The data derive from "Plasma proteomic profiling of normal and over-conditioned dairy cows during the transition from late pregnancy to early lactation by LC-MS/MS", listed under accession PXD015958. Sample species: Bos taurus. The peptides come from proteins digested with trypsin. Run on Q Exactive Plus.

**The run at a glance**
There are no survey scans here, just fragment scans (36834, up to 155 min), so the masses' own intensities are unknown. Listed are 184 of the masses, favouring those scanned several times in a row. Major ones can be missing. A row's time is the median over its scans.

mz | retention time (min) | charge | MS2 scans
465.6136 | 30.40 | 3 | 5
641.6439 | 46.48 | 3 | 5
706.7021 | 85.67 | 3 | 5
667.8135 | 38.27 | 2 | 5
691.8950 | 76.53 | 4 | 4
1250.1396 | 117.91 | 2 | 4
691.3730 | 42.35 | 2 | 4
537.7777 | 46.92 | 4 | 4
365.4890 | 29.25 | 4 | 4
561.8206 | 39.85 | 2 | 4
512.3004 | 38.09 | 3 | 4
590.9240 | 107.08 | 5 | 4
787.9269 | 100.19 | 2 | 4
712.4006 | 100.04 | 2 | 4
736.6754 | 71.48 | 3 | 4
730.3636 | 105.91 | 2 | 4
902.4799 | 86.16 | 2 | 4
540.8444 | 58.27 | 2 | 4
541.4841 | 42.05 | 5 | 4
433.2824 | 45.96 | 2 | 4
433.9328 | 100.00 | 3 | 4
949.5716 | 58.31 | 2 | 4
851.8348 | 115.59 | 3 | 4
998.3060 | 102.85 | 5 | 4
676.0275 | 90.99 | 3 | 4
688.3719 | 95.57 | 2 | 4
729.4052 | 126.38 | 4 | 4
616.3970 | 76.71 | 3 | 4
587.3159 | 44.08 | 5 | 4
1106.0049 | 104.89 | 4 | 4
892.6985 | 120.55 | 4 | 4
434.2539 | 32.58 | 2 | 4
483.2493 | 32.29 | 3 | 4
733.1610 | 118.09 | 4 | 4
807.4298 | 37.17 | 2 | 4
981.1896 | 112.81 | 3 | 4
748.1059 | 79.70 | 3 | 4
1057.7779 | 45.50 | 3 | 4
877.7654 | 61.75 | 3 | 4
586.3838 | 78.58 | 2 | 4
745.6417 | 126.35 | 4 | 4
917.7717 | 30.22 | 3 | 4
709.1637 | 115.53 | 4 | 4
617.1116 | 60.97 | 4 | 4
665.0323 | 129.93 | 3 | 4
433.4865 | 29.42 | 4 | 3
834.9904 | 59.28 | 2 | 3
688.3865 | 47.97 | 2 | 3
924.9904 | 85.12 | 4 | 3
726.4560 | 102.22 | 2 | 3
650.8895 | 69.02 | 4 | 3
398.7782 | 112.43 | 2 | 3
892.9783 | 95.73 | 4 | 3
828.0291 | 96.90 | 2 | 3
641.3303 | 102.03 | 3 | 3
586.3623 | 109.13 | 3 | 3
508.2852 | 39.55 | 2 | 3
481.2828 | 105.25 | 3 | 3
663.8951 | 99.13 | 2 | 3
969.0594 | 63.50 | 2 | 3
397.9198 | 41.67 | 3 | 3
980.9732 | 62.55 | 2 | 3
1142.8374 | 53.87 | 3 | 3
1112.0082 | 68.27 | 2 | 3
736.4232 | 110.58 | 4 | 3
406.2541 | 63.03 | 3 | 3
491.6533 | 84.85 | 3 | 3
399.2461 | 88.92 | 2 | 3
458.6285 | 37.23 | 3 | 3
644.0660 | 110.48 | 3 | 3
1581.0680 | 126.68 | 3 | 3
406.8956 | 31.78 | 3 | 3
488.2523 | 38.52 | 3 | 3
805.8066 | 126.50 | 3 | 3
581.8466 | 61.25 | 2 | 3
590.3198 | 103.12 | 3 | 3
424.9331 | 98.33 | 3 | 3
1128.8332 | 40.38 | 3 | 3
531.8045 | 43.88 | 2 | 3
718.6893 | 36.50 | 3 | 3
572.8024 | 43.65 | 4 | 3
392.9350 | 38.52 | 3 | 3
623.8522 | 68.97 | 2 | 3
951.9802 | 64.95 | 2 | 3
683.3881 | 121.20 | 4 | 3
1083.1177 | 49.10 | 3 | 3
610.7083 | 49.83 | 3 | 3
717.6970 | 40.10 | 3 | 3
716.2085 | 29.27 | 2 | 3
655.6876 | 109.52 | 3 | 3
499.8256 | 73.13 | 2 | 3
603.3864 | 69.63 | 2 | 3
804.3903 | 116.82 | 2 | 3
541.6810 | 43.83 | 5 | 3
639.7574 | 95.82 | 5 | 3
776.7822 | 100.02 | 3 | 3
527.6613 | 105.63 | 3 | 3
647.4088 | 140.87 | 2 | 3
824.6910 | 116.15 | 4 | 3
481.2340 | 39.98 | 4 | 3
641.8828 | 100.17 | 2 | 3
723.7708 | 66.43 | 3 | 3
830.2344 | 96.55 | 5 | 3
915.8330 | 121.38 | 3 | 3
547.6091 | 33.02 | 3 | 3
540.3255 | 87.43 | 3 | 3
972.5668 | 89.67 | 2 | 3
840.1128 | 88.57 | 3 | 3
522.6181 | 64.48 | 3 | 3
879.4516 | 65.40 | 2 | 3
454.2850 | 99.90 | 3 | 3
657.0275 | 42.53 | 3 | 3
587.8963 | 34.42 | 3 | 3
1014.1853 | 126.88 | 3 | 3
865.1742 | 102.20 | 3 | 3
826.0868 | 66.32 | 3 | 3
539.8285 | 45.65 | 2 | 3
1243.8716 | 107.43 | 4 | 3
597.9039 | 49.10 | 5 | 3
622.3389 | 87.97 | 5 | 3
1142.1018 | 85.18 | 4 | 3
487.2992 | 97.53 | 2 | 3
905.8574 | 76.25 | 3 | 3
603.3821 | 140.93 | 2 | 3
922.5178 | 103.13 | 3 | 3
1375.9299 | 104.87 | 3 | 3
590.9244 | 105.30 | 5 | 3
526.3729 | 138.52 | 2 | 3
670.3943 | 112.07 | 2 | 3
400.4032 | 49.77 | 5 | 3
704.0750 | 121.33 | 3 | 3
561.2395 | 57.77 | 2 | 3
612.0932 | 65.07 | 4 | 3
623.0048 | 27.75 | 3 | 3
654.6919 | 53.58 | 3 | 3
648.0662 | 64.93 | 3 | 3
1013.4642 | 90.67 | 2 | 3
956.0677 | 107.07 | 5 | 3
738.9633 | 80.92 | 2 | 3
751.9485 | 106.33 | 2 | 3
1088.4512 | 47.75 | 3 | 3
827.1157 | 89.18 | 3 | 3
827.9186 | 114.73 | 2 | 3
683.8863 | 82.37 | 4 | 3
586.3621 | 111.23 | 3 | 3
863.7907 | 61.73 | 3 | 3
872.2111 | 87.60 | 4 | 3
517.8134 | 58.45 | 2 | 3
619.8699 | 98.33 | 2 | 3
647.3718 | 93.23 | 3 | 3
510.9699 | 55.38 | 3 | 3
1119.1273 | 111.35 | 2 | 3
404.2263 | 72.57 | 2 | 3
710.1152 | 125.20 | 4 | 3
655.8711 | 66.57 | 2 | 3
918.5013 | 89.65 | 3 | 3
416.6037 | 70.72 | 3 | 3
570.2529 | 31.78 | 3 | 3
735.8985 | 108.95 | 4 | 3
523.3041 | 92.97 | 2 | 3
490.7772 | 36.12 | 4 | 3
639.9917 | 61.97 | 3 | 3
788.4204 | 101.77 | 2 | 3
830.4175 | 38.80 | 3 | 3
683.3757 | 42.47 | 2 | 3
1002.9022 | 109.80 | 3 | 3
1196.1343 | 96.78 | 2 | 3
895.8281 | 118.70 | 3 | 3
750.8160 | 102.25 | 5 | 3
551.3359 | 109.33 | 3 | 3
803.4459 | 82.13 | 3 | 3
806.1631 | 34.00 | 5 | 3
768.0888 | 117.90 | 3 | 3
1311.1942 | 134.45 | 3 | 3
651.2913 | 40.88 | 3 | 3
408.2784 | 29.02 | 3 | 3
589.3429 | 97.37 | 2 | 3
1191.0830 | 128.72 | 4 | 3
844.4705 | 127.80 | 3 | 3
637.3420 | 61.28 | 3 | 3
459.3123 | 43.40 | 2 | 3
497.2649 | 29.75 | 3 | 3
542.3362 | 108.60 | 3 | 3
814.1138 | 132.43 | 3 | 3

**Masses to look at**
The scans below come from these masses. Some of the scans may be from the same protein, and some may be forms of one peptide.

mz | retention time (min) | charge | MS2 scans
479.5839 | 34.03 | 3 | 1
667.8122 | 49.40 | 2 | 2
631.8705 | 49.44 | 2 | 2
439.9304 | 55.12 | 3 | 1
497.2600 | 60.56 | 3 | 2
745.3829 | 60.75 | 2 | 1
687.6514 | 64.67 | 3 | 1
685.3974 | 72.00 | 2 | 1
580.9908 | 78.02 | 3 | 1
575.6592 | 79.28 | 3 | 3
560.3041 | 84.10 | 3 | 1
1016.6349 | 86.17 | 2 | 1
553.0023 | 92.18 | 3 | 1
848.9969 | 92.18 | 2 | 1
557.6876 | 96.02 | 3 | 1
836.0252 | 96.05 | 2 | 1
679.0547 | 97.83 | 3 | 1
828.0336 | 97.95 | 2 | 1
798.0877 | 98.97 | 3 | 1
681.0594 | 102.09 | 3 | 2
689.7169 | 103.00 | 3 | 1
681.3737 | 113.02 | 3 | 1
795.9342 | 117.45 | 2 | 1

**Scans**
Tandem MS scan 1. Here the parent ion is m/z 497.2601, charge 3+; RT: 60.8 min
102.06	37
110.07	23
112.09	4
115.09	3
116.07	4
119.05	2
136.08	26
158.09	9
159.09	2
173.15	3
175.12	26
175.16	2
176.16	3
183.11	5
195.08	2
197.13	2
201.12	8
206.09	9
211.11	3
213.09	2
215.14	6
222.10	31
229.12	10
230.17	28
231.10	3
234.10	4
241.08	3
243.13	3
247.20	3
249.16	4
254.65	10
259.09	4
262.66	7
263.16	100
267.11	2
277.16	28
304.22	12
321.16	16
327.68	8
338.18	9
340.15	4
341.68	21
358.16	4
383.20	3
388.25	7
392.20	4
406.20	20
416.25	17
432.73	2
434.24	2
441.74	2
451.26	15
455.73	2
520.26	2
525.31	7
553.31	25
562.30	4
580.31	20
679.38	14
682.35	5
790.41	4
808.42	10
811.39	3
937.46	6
Assignments:
* 175.12 = y1
* 338.18 = y2
* 451.26 = y3
* 580.31 = y4
* 679.38 = y5
* 808.42 = y6
* 937.46 = y7
* 416.25 = b1
* 553.31 = b2
* 277.16 = b2^2
* 682.35 = b3
* 341.68 = b3^2
* 811.39 = b4
* 406.20 = b4^2
* 455.73 = b5^2
* 520.26 = b6^2
* 158.09 = y1-NH3
* 321.16 = y2-NH3
* 434.24 = y3-NH3
* 562.30 = y4-H2O
* 790.41 = y6-H2O
* 388.25 = a1
* 525.31 = a2
* 201.12 = int EV-CO
* 211.11 = int EV-H2O
* 215.14 = int EI-CO
* 229.12 = int EV
* 231.10 = int EE-CO
* 241.08 = int EE-H2O
* 243.13 = int EI
* 259.09 = int EE
* 267.11 = int HE
* 340.15 = int EEV-H2O
* 358.16 = int EEV
* 102.06 = imm E
* 110.07 = imm H
* 112.09 = imm R-NH3
* 136.08 = imm Y
* 159.09 = imm W
* 230.17 = cleaved tag
Ranking: {"[TMT6plex]-WHEEVEIYR": "99%"}

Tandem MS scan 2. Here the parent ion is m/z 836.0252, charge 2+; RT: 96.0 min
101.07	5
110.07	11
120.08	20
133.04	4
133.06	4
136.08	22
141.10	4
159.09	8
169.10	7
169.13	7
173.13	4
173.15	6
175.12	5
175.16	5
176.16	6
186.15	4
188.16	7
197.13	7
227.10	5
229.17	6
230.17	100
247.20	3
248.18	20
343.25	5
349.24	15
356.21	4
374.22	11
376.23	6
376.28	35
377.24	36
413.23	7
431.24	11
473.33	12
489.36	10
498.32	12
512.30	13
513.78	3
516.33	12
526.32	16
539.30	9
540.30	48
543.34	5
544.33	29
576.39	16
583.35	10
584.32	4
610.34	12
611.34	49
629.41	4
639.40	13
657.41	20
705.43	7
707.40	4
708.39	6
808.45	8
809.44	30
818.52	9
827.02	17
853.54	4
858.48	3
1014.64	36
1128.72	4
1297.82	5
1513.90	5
Assignments: none made
Ranking: unknown

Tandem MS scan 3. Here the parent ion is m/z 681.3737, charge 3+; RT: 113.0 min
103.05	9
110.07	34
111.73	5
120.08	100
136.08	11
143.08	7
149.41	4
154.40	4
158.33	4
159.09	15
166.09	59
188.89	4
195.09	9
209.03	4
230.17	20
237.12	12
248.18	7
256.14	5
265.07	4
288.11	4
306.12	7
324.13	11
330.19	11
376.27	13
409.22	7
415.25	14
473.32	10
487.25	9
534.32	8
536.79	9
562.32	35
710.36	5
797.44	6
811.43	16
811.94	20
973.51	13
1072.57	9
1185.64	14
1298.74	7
Assignments:
* 166.09 = y1
* 237.12 = y2
* 415.25 = b2
* 562.32 = b3
* 973.51 = b6
* 1072.57 = b7
* 1185.64 = b8
* 1298.74 = b9
* 811.43 = b12^2
* 534.32 = a3
* 143.08 = int AA
* 195.09 = int HG
* 306.12 = int HGE-H2O
* 324.13 = int HGE
* 110.07 = imm H
* 120.08 = imm F
* 159.09 = imm W
* 230.17 = cleaved tag
* 811.94 = b12^2 iso1
Ranking: {"[TMT6plex]-GQFPWQVLLHGEIAAF": "99%"}

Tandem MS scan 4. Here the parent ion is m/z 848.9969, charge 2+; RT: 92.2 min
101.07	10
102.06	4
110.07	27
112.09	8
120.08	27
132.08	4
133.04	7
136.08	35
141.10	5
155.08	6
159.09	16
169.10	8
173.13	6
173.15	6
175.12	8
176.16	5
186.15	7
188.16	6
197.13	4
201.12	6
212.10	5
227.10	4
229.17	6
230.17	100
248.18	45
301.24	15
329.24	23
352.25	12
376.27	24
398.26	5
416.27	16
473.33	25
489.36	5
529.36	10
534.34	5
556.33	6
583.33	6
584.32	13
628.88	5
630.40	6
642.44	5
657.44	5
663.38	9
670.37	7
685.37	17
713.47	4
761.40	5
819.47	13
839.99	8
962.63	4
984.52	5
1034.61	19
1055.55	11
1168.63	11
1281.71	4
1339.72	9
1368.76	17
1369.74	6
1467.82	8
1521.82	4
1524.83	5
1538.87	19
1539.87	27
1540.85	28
Assignments:
* 376.27 = y1
* 534.34 = y3
* 663.38 = y4
* 984.52 = y7
* 1055.55 = y8
* 1168.63 = y9
* 1281.71 = y10
* 1368.76 = y11
* 329.24 = b1
* 416.27 = b2
* 529.36 = b3
* 642.44 = b4
* 713.47 = b5
* 1034.61 = b8
* 398.26 = b2-H2O
* 301.24 = a1
* 839.99 = p-H2O^2
* 102.06 = imm E
* 230.17 = cleaved tag
Ranking: {"[TMT6plex]-VSILAAIDEASK[TMT6plex] plus a sodium ion in place of a proton (+21.982 Da), site not determined": "90%"}

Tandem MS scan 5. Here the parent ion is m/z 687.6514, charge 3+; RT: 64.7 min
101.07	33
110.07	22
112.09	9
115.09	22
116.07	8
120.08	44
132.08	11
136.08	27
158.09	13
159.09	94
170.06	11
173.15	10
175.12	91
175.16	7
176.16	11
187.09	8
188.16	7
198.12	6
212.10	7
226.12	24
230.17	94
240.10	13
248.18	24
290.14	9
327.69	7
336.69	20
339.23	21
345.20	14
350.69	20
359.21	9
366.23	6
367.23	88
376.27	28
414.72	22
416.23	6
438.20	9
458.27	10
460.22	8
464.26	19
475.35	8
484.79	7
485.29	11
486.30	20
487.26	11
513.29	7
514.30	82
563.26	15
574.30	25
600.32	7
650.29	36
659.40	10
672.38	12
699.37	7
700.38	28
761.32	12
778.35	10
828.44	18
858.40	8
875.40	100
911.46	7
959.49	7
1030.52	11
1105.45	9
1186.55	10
Assignments:
* 175.12 = y1
* 290.14 = y2
* 563.26 = y4
* 650.29 = y5
* 778.35 = y6
* 875.40 = y7
* 438.20 = y7^2
* 1105.45 = y9
* 367.23 = b1
* 514.30 = b2
* 700.38 = b3
* 350.69 = b3^2
* 828.44 = b4
* 414.72 = b4^2
* 1186.55 = b7
* 158.09 = y1-NH3
* 761.32 = y6-NH3
* 339.23 = a1
* 486.30 = a2
* 672.38 = a3
* 198.12 = int PQ-CO
* 226.12 = int PQ
* 101.07 = imm Q
* 110.07 = imm H
* 112.09 = imm R-NH3
* 120.08 = imm F
* 159.09 = imm W
* 230.17 = cleaved tag
Ranking: {"[TMT6plex]-HFWQQDDPQSSWDR": "99%"}
Probable co-eluting peptide: [TMT6plex]-DAPSPVDAAFR, 2+, precursor 687.86. Ions: b2 416.23, y4 464.26, b4 600.32, b7 911.46, y9 959.49, y10 1030.52

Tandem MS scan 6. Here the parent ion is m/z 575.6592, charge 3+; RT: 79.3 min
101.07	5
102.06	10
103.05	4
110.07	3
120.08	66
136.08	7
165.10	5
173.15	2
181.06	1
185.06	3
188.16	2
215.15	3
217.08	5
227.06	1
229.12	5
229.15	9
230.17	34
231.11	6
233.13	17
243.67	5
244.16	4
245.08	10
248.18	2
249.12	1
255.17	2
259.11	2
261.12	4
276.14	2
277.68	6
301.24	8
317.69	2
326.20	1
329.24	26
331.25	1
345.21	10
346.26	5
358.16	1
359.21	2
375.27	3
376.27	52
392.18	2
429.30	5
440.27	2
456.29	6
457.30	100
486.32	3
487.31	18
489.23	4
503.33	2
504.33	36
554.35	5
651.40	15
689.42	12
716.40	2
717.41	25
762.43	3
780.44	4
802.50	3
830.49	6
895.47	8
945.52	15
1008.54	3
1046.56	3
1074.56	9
Assignments:
* 376.27 = y1
* 504.33 = y2
* 651.40 = y3
* 326.20 = y3^2
* 780.44 = y4
* 895.47 = y5
* 1008.54 = y6
* 329.24 = b1
* 457.30 = b2
* 554.35 = b3
* 717.41 = b4
* 830.49 = b5
* 945.52 = b6
* 1074.56 = b7
* 486.32 = y2-H2O
* 487.31 = y2-NH3
* 244.16 = y2-NH3^2
* 317.69 = y3-NH3^2
* 762.43 = y4-H2O
* 440.27 = b2-NH3
* 301.24 = a1
* 429.30 = a2
* 689.42 = a4
* 802.50 = a5
* 217.08 = int DE-CO
* 227.06 = int DE-H2O
* 229.12 = int LD
* 233.13 = int PY-CO
* 245.08 = int DE
* 261.12 = int PY
* 276.14 = int FQ
* 358.16 = int LDE
* 392.18 = int YLD
* 489.23 = int PYLD
* 101.07 = imm Q
* 102.06 = imm E
* 120.08 = imm F
* 136.08 = imm Y
* 230.17 = cleaved tag
Ranking: {"[TMT6plex]-VQPYLDEFQK[TMT6plex]": "99%"}

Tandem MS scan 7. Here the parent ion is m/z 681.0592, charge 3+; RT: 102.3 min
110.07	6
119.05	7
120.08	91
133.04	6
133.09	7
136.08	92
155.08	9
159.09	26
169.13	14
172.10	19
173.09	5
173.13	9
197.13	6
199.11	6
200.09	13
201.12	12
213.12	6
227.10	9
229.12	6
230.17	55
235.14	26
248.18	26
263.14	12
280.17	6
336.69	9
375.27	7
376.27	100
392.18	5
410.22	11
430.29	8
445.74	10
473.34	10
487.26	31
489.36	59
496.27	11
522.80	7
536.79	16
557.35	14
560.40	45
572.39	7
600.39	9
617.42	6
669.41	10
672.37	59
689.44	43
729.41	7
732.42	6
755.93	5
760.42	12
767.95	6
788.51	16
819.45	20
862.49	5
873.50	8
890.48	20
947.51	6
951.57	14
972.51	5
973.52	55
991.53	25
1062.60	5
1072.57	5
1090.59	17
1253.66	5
Assignments:
* 376.27 = y1
* 489.36 = y2
* 560.40 = y3
* 689.44 = y4
* 788.51 = y5
* 951.57 = y6
* 557.35 = b2
* 672.37 = b3
* 336.69 = b3^2
* 819.45 = b4
* 410.22 = b4^2
* 890.48 = b5
* 445.74 = b5^2
* 991.53 = b6
* 496.27 = b6^2
* 1090.59 = b7
* 1253.66 = b8
* 973.52 = b6-H2O
* 487.26 = b6-H2O^2
* 536.79 = b7-H2O^2
* 862.49 = a5
* 1062.60 = a7
* 155.08 = int AT-H2O
* 173.09 = int AT
* 173.13 = int TV-CO
* 201.12 = int TV
* 229.12 = int VE
* 235.14 = int VY-CO
* 263.14 = int VY
* 392.18 = int YVE
* 120.08 = imm F
* 136.08 = imm Y
* 230.17 = cleaved tag
Ranking: {"[TMT6plex]-VK[Succinyl]DFATVYVEAIK[TMT6plex]": "90%"}

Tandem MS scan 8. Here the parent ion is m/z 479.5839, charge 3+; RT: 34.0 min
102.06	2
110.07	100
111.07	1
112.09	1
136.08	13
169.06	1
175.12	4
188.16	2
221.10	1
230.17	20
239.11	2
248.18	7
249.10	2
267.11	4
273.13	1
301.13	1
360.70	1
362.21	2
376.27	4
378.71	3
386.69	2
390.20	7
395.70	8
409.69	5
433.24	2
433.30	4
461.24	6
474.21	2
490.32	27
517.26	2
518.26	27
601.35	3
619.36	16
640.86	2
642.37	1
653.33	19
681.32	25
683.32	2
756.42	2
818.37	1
Assignments:
* 376.27 = y1
* 433.30 = y2
* 490.32 = y3
* 619.36 = y4
* 756.42 = y5
* 378.71 = y5^2
* 390.20 = b1
* 461.24 = b2
* 518.26 = b3
* 681.32 = b4
* 409.69 = b5^2
* 474.21 = b6^2
* 601.35 = y4-H2O
* 362.21 = a1
* 433.24 = a2
* 653.33 = a4
* 239.11 = int HE-CO
* 249.10 = int HE-H2O
* 267.11 = int HE
* 273.13 = int YH-CO
* 301.13 = int YH
* 102.06 = imm E
* 110.07 = imm H
* 136.08 = imm Y
* 230.17 = cleaved tag
Ranking: {"[TMT6plex]-C[Carbamidomethyl]AGYHEGGK[TMT6plex]": "99%"}

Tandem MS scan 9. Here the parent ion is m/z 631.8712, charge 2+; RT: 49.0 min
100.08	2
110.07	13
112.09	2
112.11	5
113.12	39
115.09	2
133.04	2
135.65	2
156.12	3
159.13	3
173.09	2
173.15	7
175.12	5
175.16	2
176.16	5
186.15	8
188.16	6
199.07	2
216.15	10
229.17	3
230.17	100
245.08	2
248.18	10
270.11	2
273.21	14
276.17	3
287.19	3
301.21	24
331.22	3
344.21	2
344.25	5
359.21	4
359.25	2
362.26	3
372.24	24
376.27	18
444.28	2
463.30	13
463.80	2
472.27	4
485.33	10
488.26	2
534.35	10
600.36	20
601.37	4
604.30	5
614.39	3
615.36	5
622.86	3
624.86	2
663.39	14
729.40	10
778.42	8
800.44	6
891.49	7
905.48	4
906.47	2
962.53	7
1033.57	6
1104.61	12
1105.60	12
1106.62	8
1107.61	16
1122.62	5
Compared with scan 4, this peptide measures about 434.25 Da lighter. Recurring here: that scan's y1, y3 and y4. Shifted by that mass: that scan's b8 to 600.36 (b4 here).
Assignments:
* 376.27 = y1
* 463.30 = y2
* 534.35 = y3
* 663.39 = y4
* 778.42 = y5
* 891.49 = y6
* 962.53 = y7
* 301.21 = b1
* 372.24 = b2
* 485.33 = b3
* 600.36 = b4
* 729.40 = b5
* 800.44 = b6
* 359.25 = y1-NH3
* 273.21 = a1
* 344.25 = a2
* 622.86 = p-H2O^2
* 230.17 = cleaved tag
Ranking: {"[TMT6plex]-AAIDEASK[TMT6plex]": "99%"}

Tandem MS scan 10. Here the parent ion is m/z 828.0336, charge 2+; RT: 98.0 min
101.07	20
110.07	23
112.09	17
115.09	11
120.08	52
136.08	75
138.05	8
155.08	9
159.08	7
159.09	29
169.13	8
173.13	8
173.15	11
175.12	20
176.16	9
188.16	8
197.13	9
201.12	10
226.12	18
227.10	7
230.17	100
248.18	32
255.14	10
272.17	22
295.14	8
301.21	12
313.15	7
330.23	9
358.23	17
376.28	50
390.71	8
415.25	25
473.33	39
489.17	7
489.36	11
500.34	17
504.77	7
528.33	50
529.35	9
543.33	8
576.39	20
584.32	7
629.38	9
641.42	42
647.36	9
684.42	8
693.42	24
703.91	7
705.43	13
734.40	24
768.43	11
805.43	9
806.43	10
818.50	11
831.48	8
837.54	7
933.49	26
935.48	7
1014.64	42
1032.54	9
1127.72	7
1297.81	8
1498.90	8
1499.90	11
Assignments:
* 376.28 = y1
* 489.36 = y2
* 576.39 = y3
* 705.43 = y4
* 1014.64 = y7
* 1127.72 = y8
* 358.23 = b1
* 415.25 = b2
* 528.33 = b3
* 641.42 = b4
* 837.54 = b6
* 330.23 = a1
* 500.34 = a3
* 101.07 = imm Q
* 230.17 = cleaved tag
Ranking: {"[TMT6plex]-QGLLPVLESLK[TMT6plex]": "90%"}

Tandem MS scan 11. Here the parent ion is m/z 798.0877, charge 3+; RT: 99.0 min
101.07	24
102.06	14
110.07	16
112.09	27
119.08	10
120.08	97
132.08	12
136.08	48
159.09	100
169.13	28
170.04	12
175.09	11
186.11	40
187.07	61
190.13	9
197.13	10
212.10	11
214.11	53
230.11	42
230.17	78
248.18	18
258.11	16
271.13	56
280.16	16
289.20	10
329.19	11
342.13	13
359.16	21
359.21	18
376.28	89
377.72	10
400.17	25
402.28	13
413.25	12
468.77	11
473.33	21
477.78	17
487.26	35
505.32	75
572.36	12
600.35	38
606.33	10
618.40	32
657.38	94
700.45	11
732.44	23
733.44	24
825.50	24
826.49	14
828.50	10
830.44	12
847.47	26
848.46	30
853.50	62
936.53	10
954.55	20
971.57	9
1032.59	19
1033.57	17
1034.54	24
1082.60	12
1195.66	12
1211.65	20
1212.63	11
Assignments:
* 376.28 = y1
* 505.32 = y2
* 618.40 = y3
* 848.46 = y5
* 1034.54 = y6
* 359.21 = b1
* 600.35 = b3
* 657.38 = b4
* 853.50 = b6
* 954.55 = b7
* 1082.60 = b8
* 1211.65 = b9
* 830.44 = y5-H2O
* 936.53 = b7-H2O
* 572.36 = a3
* 825.50 = a6
* 169.13 = int PV-CO
* 197.13 = int PV
* 212.10 = int TQ-H2O
* 230.11 = int TQ
* 258.11 = int QE
* 359.16 = int TQE
* 101.07 = imm Q
* 102.06 = imm E
* 120.08 = imm F
* 159.09 = imm W
* 230.17 = cleaved tag
Ranking: {"[TMT6plex]-EQLGPVTQEFWDN[Deamidated]LEK[TMT6plex]": "45%", "[TMT6plex]-EQLGPVTQEFWDNLEK[TMT6plex] selected as M+1": "40%"}
Either deamidation, or the instrument picked a heavier isotope.

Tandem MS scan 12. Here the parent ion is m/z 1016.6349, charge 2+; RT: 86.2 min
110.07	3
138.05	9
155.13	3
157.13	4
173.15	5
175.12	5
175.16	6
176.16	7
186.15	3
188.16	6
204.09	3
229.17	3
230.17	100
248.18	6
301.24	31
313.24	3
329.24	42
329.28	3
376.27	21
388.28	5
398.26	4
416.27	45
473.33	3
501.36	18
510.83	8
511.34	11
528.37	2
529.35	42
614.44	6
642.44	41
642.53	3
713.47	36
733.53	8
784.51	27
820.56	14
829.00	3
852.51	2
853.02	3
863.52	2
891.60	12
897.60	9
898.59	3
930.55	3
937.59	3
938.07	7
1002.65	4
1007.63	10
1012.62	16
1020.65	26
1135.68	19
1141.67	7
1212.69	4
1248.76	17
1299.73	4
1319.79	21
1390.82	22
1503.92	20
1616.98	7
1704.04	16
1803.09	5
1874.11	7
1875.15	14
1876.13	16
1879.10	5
Relative to scan 4, this peptide measures about 335.28 Da heavier. The peaks in common include that scan's b1, b2, b3, b4, b5 and y1. Shifted by that mass: that scan's y7 to 1319.79 (y8 here), y8 to 1390.82 (y9 here), y9 to 1503.92 (y10 here), y10 to 1616.98 (y11 here), y11 to 1704.04 (y12 here).
Assignments:
* 376.27 = y1
* 733.53 = y2
* 820.56 = y3
* 891.60 = y4
* 1020.65 = y5
* 1135.68 = y6
* 1248.76 = y7
* 1319.79 = y8
* 1390.82 = y9
* 1503.92 = y10
* 1616.98 = y11
* 1704.04 = y12
* 852.51 = y12^2
* 329.24 = b1
* 416.27 = b2
* 529.35 = b3
* 642.44 = b4
* 713.47 = b5
* 784.51 = b6
* 897.60 = b7
* 1012.62 = b8
* 1141.67 = b9
* 1212.69 = b10
* 1299.73 = b11
* 829.00 = b12^2
* 398.26 = b2-H2O
* 511.34 = b3-H2O
* 301.24 = a1
* 388.28 = a2
* 501.36 = a3
* 614.44 = a4
* 1007.63 = p-H2O^2
* 230.17 = cleaved tag
Ranking: {"[TMT6plex]-VSILAAIDEASK[TMT6plex]K[TMT6plex]": "99%"}

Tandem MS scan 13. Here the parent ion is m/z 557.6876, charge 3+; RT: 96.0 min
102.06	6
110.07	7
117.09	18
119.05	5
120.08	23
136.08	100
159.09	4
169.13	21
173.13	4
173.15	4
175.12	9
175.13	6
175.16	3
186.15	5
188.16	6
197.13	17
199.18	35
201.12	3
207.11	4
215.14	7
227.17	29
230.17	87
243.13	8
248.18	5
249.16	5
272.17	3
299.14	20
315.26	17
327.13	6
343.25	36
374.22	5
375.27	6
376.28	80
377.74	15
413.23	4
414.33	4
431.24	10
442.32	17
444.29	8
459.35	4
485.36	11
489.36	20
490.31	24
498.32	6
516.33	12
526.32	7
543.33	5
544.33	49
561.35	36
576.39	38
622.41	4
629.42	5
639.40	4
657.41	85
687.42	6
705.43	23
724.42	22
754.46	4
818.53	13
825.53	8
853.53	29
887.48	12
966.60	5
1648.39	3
Assignments: none made
Ranking: no peptide assigned

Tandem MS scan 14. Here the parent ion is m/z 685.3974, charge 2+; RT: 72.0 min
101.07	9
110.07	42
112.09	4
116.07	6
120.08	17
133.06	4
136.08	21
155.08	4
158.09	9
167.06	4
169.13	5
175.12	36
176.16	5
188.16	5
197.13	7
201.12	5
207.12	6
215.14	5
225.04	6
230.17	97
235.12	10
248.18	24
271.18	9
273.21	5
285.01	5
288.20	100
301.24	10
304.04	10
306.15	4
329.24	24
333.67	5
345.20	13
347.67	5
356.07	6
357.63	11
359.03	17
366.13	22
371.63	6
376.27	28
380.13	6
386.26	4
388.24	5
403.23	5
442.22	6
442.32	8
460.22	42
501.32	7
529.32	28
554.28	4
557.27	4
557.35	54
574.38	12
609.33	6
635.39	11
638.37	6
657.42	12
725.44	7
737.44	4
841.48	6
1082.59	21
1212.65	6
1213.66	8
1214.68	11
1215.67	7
Assignments:
* 175.12 = y1
* 288.20 = y2
* 403.23 = y3
* 841.48 = y7
* 529.32 = b2
* 725.44 = b4
* 1082.59 = b7
* 158.09 = y1-NH3
* 271.18 = y2-NH3
* 273.21 = a1
* 501.32 = a2
* 554.28 = int PVLED
* 112.09 = imm R-NH3
* 230.17 = cleaved tag
Ranking: {"[TMT6plex]-AK[Succinyl]PVLEDLR": "90%"}

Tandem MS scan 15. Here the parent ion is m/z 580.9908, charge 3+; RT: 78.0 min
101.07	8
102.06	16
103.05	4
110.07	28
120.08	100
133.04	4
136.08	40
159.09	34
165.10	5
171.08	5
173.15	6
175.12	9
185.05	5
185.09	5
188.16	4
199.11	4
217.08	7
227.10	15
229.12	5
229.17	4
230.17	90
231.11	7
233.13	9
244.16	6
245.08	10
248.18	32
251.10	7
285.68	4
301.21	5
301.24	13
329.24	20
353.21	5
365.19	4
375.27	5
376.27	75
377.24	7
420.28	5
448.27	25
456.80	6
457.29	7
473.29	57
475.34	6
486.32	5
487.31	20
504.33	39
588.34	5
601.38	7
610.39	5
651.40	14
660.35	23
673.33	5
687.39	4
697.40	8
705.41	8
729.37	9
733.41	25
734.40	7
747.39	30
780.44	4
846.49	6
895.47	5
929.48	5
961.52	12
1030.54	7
Against scan 6, the neutral mass is about 15.99 Da heavier. Shared peaks include that scan's b1, b2, y1, y2, y3, y4 and y5. Shifted by that mass: that scan's b4 to 733.41, b5 to 846.49, b6 to 961.52.
Assignments:
* 376.27 = y1
* 504.33 = y2
* 651.40 = y3
* 780.44 = y4
* 895.47 = y5
* 329.24 = b1
* 457.29 = b2
* 733.41 = b4
* 846.49 = b5
* 961.52 = b6
* 487.31 = y2-NH3
* 244.16 = y2-NH3^2
* 301.24 = a1
* 705.41 = a4
* 101.07 = imm Q
* 102.06 = imm E
* 120.08 = imm F
* 136.08 = imm Y
* 230.17 = cleaved tag
Ranking: {"[TMT6plex]-VQP[Oxidation]YLDEFQK[TMT6plex]": "60%"}

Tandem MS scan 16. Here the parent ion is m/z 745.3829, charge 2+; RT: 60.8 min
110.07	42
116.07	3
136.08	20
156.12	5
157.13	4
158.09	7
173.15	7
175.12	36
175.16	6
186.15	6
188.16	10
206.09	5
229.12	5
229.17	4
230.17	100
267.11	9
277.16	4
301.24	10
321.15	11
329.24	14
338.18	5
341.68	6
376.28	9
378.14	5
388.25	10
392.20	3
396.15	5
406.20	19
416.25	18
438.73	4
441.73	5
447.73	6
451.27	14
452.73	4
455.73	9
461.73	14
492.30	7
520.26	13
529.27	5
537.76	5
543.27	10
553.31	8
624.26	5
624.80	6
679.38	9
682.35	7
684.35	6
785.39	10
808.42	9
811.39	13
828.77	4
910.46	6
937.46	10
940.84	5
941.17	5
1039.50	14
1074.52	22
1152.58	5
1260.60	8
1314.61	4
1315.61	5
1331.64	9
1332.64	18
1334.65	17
Same neutral mass as scan 1, in a different charge state and at about the same time. Shared peaks include that scan's b5^2, b6^2, y1, y2, y3, y5, y6 and y7.
Assignments:
* 175.12 = y1
* 338.18 = y2
* 451.27 = y3
* 679.38 = y5
* 808.42 = y6
* 937.46 = y7
* 1074.52 = y8
* 537.76 = y8^2
* 416.25 = b1
* 553.31 = b2
* 682.35 = b3
* 811.39 = b4
* 406.20 = b4^2
* 910.46 = b5
* 455.73 = b5^2
* 1039.50 = b6
* 520.26 = b6^2
* 1152.58 = b7
* 158.09 = y1-NH3
* 321.15 = y2-NH3
* 388.25 = a1
* 229.12 = int EV
* 267.11 = int HE
* 378.14 = int HEE-H2O
* 396.15 = int HEE
* 110.07 = imm H
* 136.08 = imm Y
* 230.17 = cleaved tag
Ranking: {"[TMT6plex]-WHEEVEIYR": "99%"}

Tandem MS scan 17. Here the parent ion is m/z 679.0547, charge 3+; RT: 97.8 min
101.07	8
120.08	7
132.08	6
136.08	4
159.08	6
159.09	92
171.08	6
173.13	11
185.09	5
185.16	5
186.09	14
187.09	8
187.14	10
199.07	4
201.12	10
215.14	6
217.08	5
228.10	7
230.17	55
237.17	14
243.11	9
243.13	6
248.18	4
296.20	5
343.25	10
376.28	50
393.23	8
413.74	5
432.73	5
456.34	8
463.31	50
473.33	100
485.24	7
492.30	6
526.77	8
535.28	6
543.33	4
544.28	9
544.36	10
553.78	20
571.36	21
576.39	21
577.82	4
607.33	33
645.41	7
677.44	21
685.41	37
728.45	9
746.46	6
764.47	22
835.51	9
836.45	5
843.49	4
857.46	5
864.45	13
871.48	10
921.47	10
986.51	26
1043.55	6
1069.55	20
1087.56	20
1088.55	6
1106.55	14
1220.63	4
Assignments:
* 376.28 = y1
* 463.31 = y2
* 576.39 = y3
* 677.44 = y4
* 764.47 = y5
* 835.51 = y6
* 343.25 = b1
* 456.34 = b2
* 571.36 = b3
* 685.41 = b4
* 871.48 = b5
* 986.51 = b6
* 1087.56 = b7
* 746.46 = y5-H2O
* 1069.55 = b7-H2O
* 843.49 = a5
* 159.08 = int AS
* 173.13 = int LS-CO
* 187.14 = int TL-CO
* 199.07 = int DT-H2O
* 201.12 = int LS
* 215.14 = int TL
* 217.08 = int DT
* 159.09 = imm W
* 230.17 = cleaved tag
Ranking: {"[TMT6plex]-LLDNWDTLASTLSK[TMT6plex]": "99%"}

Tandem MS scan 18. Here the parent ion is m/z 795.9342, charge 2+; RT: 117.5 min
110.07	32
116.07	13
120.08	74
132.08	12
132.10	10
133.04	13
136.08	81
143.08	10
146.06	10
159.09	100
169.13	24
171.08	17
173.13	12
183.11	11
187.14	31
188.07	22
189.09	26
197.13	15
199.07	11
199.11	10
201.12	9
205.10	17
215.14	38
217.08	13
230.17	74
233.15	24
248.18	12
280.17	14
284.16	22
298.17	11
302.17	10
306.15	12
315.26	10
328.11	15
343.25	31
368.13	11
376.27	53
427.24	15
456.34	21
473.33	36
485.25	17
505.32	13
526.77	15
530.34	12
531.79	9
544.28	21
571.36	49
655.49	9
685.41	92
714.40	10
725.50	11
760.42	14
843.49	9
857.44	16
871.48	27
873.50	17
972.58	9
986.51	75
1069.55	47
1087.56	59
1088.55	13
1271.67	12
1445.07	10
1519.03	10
Compared with scan 17, the neutral mass is about 444.29 Da lighter. Recurring here: scan 17's b1, b2, b3, b4, b5, b6 and b7. Moved by the same mass: that scan's y3 to 132.10 (y1 here), y4 to 233.15 (y2 here).
Assignments:
* 132.10 = y1
* 233.15 = y2
* 343.25 = b1
* 456.34 = b2
* 571.36 = b3
* 685.41 = b4
* 871.48 = b5
* 986.51 = b6
* 1087.56 = b7
* 1271.67 = b9
* 215.14 = y2-H2O
* 302.17 = y3-H2O
* 1069.55 = b7-H2O
* 315.26 = a1
* 843.49 = a5
* 159.09 = imm W
* 230.17 = cleaved tag
Ranking: {"[TMT6plex]-LLDNWDTLASTL": "99%"}

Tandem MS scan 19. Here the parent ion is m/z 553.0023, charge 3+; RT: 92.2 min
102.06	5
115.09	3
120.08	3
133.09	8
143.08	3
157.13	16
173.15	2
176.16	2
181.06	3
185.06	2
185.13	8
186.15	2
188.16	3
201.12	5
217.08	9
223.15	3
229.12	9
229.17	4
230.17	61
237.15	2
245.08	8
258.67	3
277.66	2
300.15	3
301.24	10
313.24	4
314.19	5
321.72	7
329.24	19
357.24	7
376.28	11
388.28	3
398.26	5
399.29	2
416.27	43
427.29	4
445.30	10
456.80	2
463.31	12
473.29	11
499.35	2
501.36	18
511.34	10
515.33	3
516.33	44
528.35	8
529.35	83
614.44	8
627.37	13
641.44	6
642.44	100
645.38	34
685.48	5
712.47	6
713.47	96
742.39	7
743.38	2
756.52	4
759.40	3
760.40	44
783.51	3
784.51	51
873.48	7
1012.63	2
Relative to scan 4, the neutral mass is about 39.99 Da lighter. Shared peaks include that scan's b1, b2, b3, b4, b5 and y1.
Assignments:
* 376.28 = y1
* 445.30 = y2
* 223.15 = y2^2
* 516.33 = y3
* 258.67 = y3^2
* 645.38 = y4
* 760.40 = y5
* 873.48 = y6
* 329.24 = b1
* 416.27 = b2
* 529.35 = b3
* 642.44 = b4
* 713.47 = b5
* 784.51 = b6
* 1012.63 = b8
* 427.29 = y2-H2O
* 627.37 = y4-H2O
* 314.19 = y4-H2O^2
* 742.39 = y5-H2O
* 743.38 = y5-NH3
* 398.26 = b2-H2O
* 511.34 = b3-H2O
* 301.24 = a1
* 388.28 = a2
* 501.36 = a3
* 614.44 = a4
* 685.48 = a5
* 756.52 = a6
* 115.09 = int AA-CO
* 143.08 = int AA
* 157.13 = int LA-CO
* 185.13 = int LA
* 201.12 = int SI
* 217.08 = int DE-CO
* 229.12 = int ID
* 245.08 = int DE
* 300.15 = int AID
* 102.06 = imm E
* 230.17 = cleaved tag
Ranking: {"[TMT6plex]-VSILAAIDEAS[Dehydrated]K[TMT6plex]": "90%"}

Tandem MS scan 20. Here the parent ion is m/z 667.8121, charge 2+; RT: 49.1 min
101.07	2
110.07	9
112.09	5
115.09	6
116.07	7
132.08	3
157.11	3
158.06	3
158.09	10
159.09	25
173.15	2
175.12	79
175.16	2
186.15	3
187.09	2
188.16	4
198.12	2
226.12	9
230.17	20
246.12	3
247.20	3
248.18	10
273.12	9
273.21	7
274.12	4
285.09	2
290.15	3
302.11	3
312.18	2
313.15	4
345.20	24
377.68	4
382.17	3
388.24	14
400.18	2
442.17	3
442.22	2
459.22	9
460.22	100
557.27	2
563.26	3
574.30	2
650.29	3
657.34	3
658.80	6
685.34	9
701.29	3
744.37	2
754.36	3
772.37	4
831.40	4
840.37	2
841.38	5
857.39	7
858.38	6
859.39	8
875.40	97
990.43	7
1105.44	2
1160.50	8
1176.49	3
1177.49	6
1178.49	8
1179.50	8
Compared with scan 5, the neutral mass is about 726.32 Da lighter. Recurring here: scan 5's y1, y2, y4, y5 and y7. Shifted by that mass: scan 5's b7 to 460.22 (b2 here).
Assignments:
* 175.12 = y1
* 290.15 = y2
* 563.26 = y4
* 650.29 = y5
* 875.40 = y7
* 990.43 = y8
* 345.20 = b1
* 460.22 = b2
* 685.34 = b4
* 772.37 = b5
* 859.39 = b6
* 1160.50 = b8
* 157.11 = y1-H2O
* 158.09 = y1-NH3
* 273.12 = y2-NH3
* 857.39 = y7-H2O
* 858.38 = y7-NH3
* 754.36 = b5-H2O
* 657.34 = a4
* 744.37 = a5
* 831.40 = a6
* 658.80 = p-H2O^2
* 198.12 = int PQ-CO
* 226.12 = int PQ
* 246.12 = int SW-CO
* 274.12 = int SW
* 302.11 = int WD
* 313.15 = int PQS
* 400.18 = int PQSS
* 701.29 = int PQSSWD
* 101.07 = imm Q
* 112.09 = imm R-NH3
* 159.09 = imm W
* 230.17 = cleaved tag
Ranking: {"[TMT6plex]-DDPQSSWDR": "99%"}

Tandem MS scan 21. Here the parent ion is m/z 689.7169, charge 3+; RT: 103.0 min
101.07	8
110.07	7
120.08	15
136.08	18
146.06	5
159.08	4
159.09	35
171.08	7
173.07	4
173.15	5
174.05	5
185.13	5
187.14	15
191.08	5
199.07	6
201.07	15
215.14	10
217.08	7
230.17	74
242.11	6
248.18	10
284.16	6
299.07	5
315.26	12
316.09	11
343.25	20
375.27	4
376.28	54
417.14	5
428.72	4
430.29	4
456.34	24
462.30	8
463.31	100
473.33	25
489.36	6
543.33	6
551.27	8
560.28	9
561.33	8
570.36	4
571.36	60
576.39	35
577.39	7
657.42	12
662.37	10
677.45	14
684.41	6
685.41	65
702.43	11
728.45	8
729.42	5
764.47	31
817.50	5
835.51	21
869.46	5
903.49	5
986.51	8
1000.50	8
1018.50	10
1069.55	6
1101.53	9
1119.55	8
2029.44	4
Compared with scan 17, the neutral mass is about 31.99 Da heavier. Recurring here: that scan's b2, b3, b4, y1, y2, y3, y5 and y6. Moved by the same mass: that scan's b6 to 1018.50, b7 to 1119.55.
Assignments:
* 376.28 = y1
* 463.31 = y2
* 576.39 = y3
* 764.47 = y5
* 835.51 = y6
* 343.25 = b1
* 456.34 = b2
* 571.36 = b3
* 685.41 = b4
* 1018.50 = b6
* 1119.55 = b7
* 817.50 = y6-H2O
* 1000.50 = b6-H2O
* 1101.53 = b7-H2O
* 315.26 = a1
* 657.42 = a4
* 159.08 = int AS
* 185.13 = int LA
* 187.14 = int TL-CO
* 199.07 = int DT-H2O
* 215.14 = int TL
* 217.08 = int DT
* 159.09 = imm W
* 230.17 = cleaved tag
Ranking: {"[TMT6plex]-LLDNW[Dioxidation]DTLASTLSK[TMT6plex]": "90%"}

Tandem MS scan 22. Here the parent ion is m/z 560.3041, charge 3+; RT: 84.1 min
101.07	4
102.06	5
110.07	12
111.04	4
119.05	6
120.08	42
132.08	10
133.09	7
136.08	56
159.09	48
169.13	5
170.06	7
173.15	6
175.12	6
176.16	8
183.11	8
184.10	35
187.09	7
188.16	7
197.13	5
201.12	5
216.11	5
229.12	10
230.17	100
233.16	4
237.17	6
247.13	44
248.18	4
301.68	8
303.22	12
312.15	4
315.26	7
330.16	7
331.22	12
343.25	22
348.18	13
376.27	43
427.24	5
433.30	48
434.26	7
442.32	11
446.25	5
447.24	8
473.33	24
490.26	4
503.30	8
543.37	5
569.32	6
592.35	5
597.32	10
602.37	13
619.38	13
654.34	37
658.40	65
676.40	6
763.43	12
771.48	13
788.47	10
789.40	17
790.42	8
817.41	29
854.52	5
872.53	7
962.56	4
Assignments:
* 376.27 = y1
* 433.30 = y2
* 676.40 = y4
* 763.43 = y5
* 434.26 = b2
* 597.32 = b3
* 654.34 = b4
* 817.41 = b5
* 301.68 = y3-NH3^2
* 569.32 = a3
* 120.08 = imm F
* 136.08 = imm Y
* 159.09 = imm W
* 230.17 = cleaved tag
Ranking: {"[TMT6plex]-FGYGYVSGWGK[TMT6plex]": "99%"}

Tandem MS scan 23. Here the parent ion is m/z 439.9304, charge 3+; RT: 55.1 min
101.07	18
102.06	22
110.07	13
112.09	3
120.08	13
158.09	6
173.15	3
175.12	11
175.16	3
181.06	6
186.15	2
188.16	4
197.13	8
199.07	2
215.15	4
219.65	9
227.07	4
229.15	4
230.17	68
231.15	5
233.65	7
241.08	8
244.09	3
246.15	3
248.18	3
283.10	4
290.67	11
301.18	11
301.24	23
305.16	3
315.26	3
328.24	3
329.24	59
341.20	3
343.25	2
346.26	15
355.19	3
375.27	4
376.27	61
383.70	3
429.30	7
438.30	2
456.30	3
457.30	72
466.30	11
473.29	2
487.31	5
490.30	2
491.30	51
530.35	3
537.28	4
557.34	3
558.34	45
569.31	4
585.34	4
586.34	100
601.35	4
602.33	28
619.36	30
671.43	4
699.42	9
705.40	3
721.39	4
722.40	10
Assignments:
* 376.27 = y1
* 491.30 = y2
* 246.15 = y2^2
* 619.36 = y3
* 329.24 = b1
* 457.30 = b2
* 586.34 = b3
* 699.42 = b4
* 473.29 = y2-H2O
* 601.35 = y3-H2O
* 602.33 = y3-NH3
* 301.18 = y3-H2O^2
* 569.31 = b3-NH3
* 301.24 = a1
* 429.30 = a2
* 558.34 = a3
* 671.43 = a4
* 244.09 = int QD
* 101.07 = imm Q
* 102.06 = imm E
* 230.17 = cleaved tag
Ranking: {"[TMT6plex]-VQELQDK[TMT6plex]": "95%"}

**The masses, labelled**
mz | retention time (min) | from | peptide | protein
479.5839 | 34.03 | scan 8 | [TMT6plex]-C[Carbamidomethyl]AGYHEGGK[TMT6plex] | F9
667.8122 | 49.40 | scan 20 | [TMT6plex]-DDPQSSWDR | APOA1
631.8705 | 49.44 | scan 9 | [TMT6plex]-AAIDEASK[TMT6plex] | APOA1
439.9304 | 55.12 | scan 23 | [TMT6plex]-VQELQDK[TMT6plex] | APOA1
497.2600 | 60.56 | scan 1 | [TMT6plex]-WHEEVEIYR | APOA1
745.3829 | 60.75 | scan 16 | [TMT6plex]-WHEEVEIYR | APOA1
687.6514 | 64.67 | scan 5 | [TMT6plex]-HFWQQDDPQSSWDR | APOA1
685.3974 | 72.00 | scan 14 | [TMT6plex]-AK[Succinyl]PVLEDLR | APOA1
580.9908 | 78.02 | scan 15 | [TMT6plex]-VQP[Oxidation]YLDEFQK[TMT6plex] (uncertain) | APOA1, if the peptide is right
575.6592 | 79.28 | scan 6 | [TMT6plex]-VQPYLDEFQK[TMT6plex] | APOA1
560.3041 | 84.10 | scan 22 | [TMT6plex]-FGYGYVSGWGK[TMT6plex] | F9
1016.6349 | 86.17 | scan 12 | [TMT6plex]-VSILAAIDEASK[TMT6plex]K[TMT6plex] | APOA1
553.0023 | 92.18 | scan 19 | [TMT6plex]-VSILAAIDEAS[Dehydrated]K[TMT6plex] | APOA1
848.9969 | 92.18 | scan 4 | [TMT6plex]-VSILAAIDEASK[TMT6plex] with a sodium ion in place of a proton (+21.982 Da); the site is not settled | APOA1
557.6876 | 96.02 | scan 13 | unassigned | -
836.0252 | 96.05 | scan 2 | unassigned | -
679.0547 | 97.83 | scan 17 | [TMT6plex]-LLDNWDTLASTLSK[TMT6plex] | APOA1
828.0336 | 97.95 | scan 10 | [TMT6plex]-QGLLPVLESLK[TMT6plex] | APOA1
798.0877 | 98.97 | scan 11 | [TMT6plex]-EQLGPVTQEFWDN[Deamidated]LEK[TMT6plex] (uncertain) | APOA1
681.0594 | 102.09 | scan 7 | [TMT6plex]-VK[Succinyl]DFATVYVEAIK[TMT6plex] | APOA1
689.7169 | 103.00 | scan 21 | [TMT6plex]-LLDNW[Dioxidation]DTLASTLSK[TMT6plex] | APOA1
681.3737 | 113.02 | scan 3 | [TMT6plex]-GQFPWQVLLHGEIAAF | F9
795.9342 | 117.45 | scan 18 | [TMT6plex]-LLDNWDTLASTL | APOA1

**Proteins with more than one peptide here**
- Scans 1, 4, 5, 6, 7, 9, 10, 11, 12, 14, 16, 17, 18, 19, 20, 21 and 23: 14 peptides of Apolipoprotein A-I (APOA1, P15497). These scans cover residues 20-46, 69-82, 85-100, 120-129, 131-139, 157-163 and 229-261 of its 265 residues. Scan 15 may belong here too.
- Scans 3, 8 and 22: 3 peptides of Coagulation factor IX (F9, P00741). These scans cover residues 237-252, 349-359 and 397-405 of its 462 residues.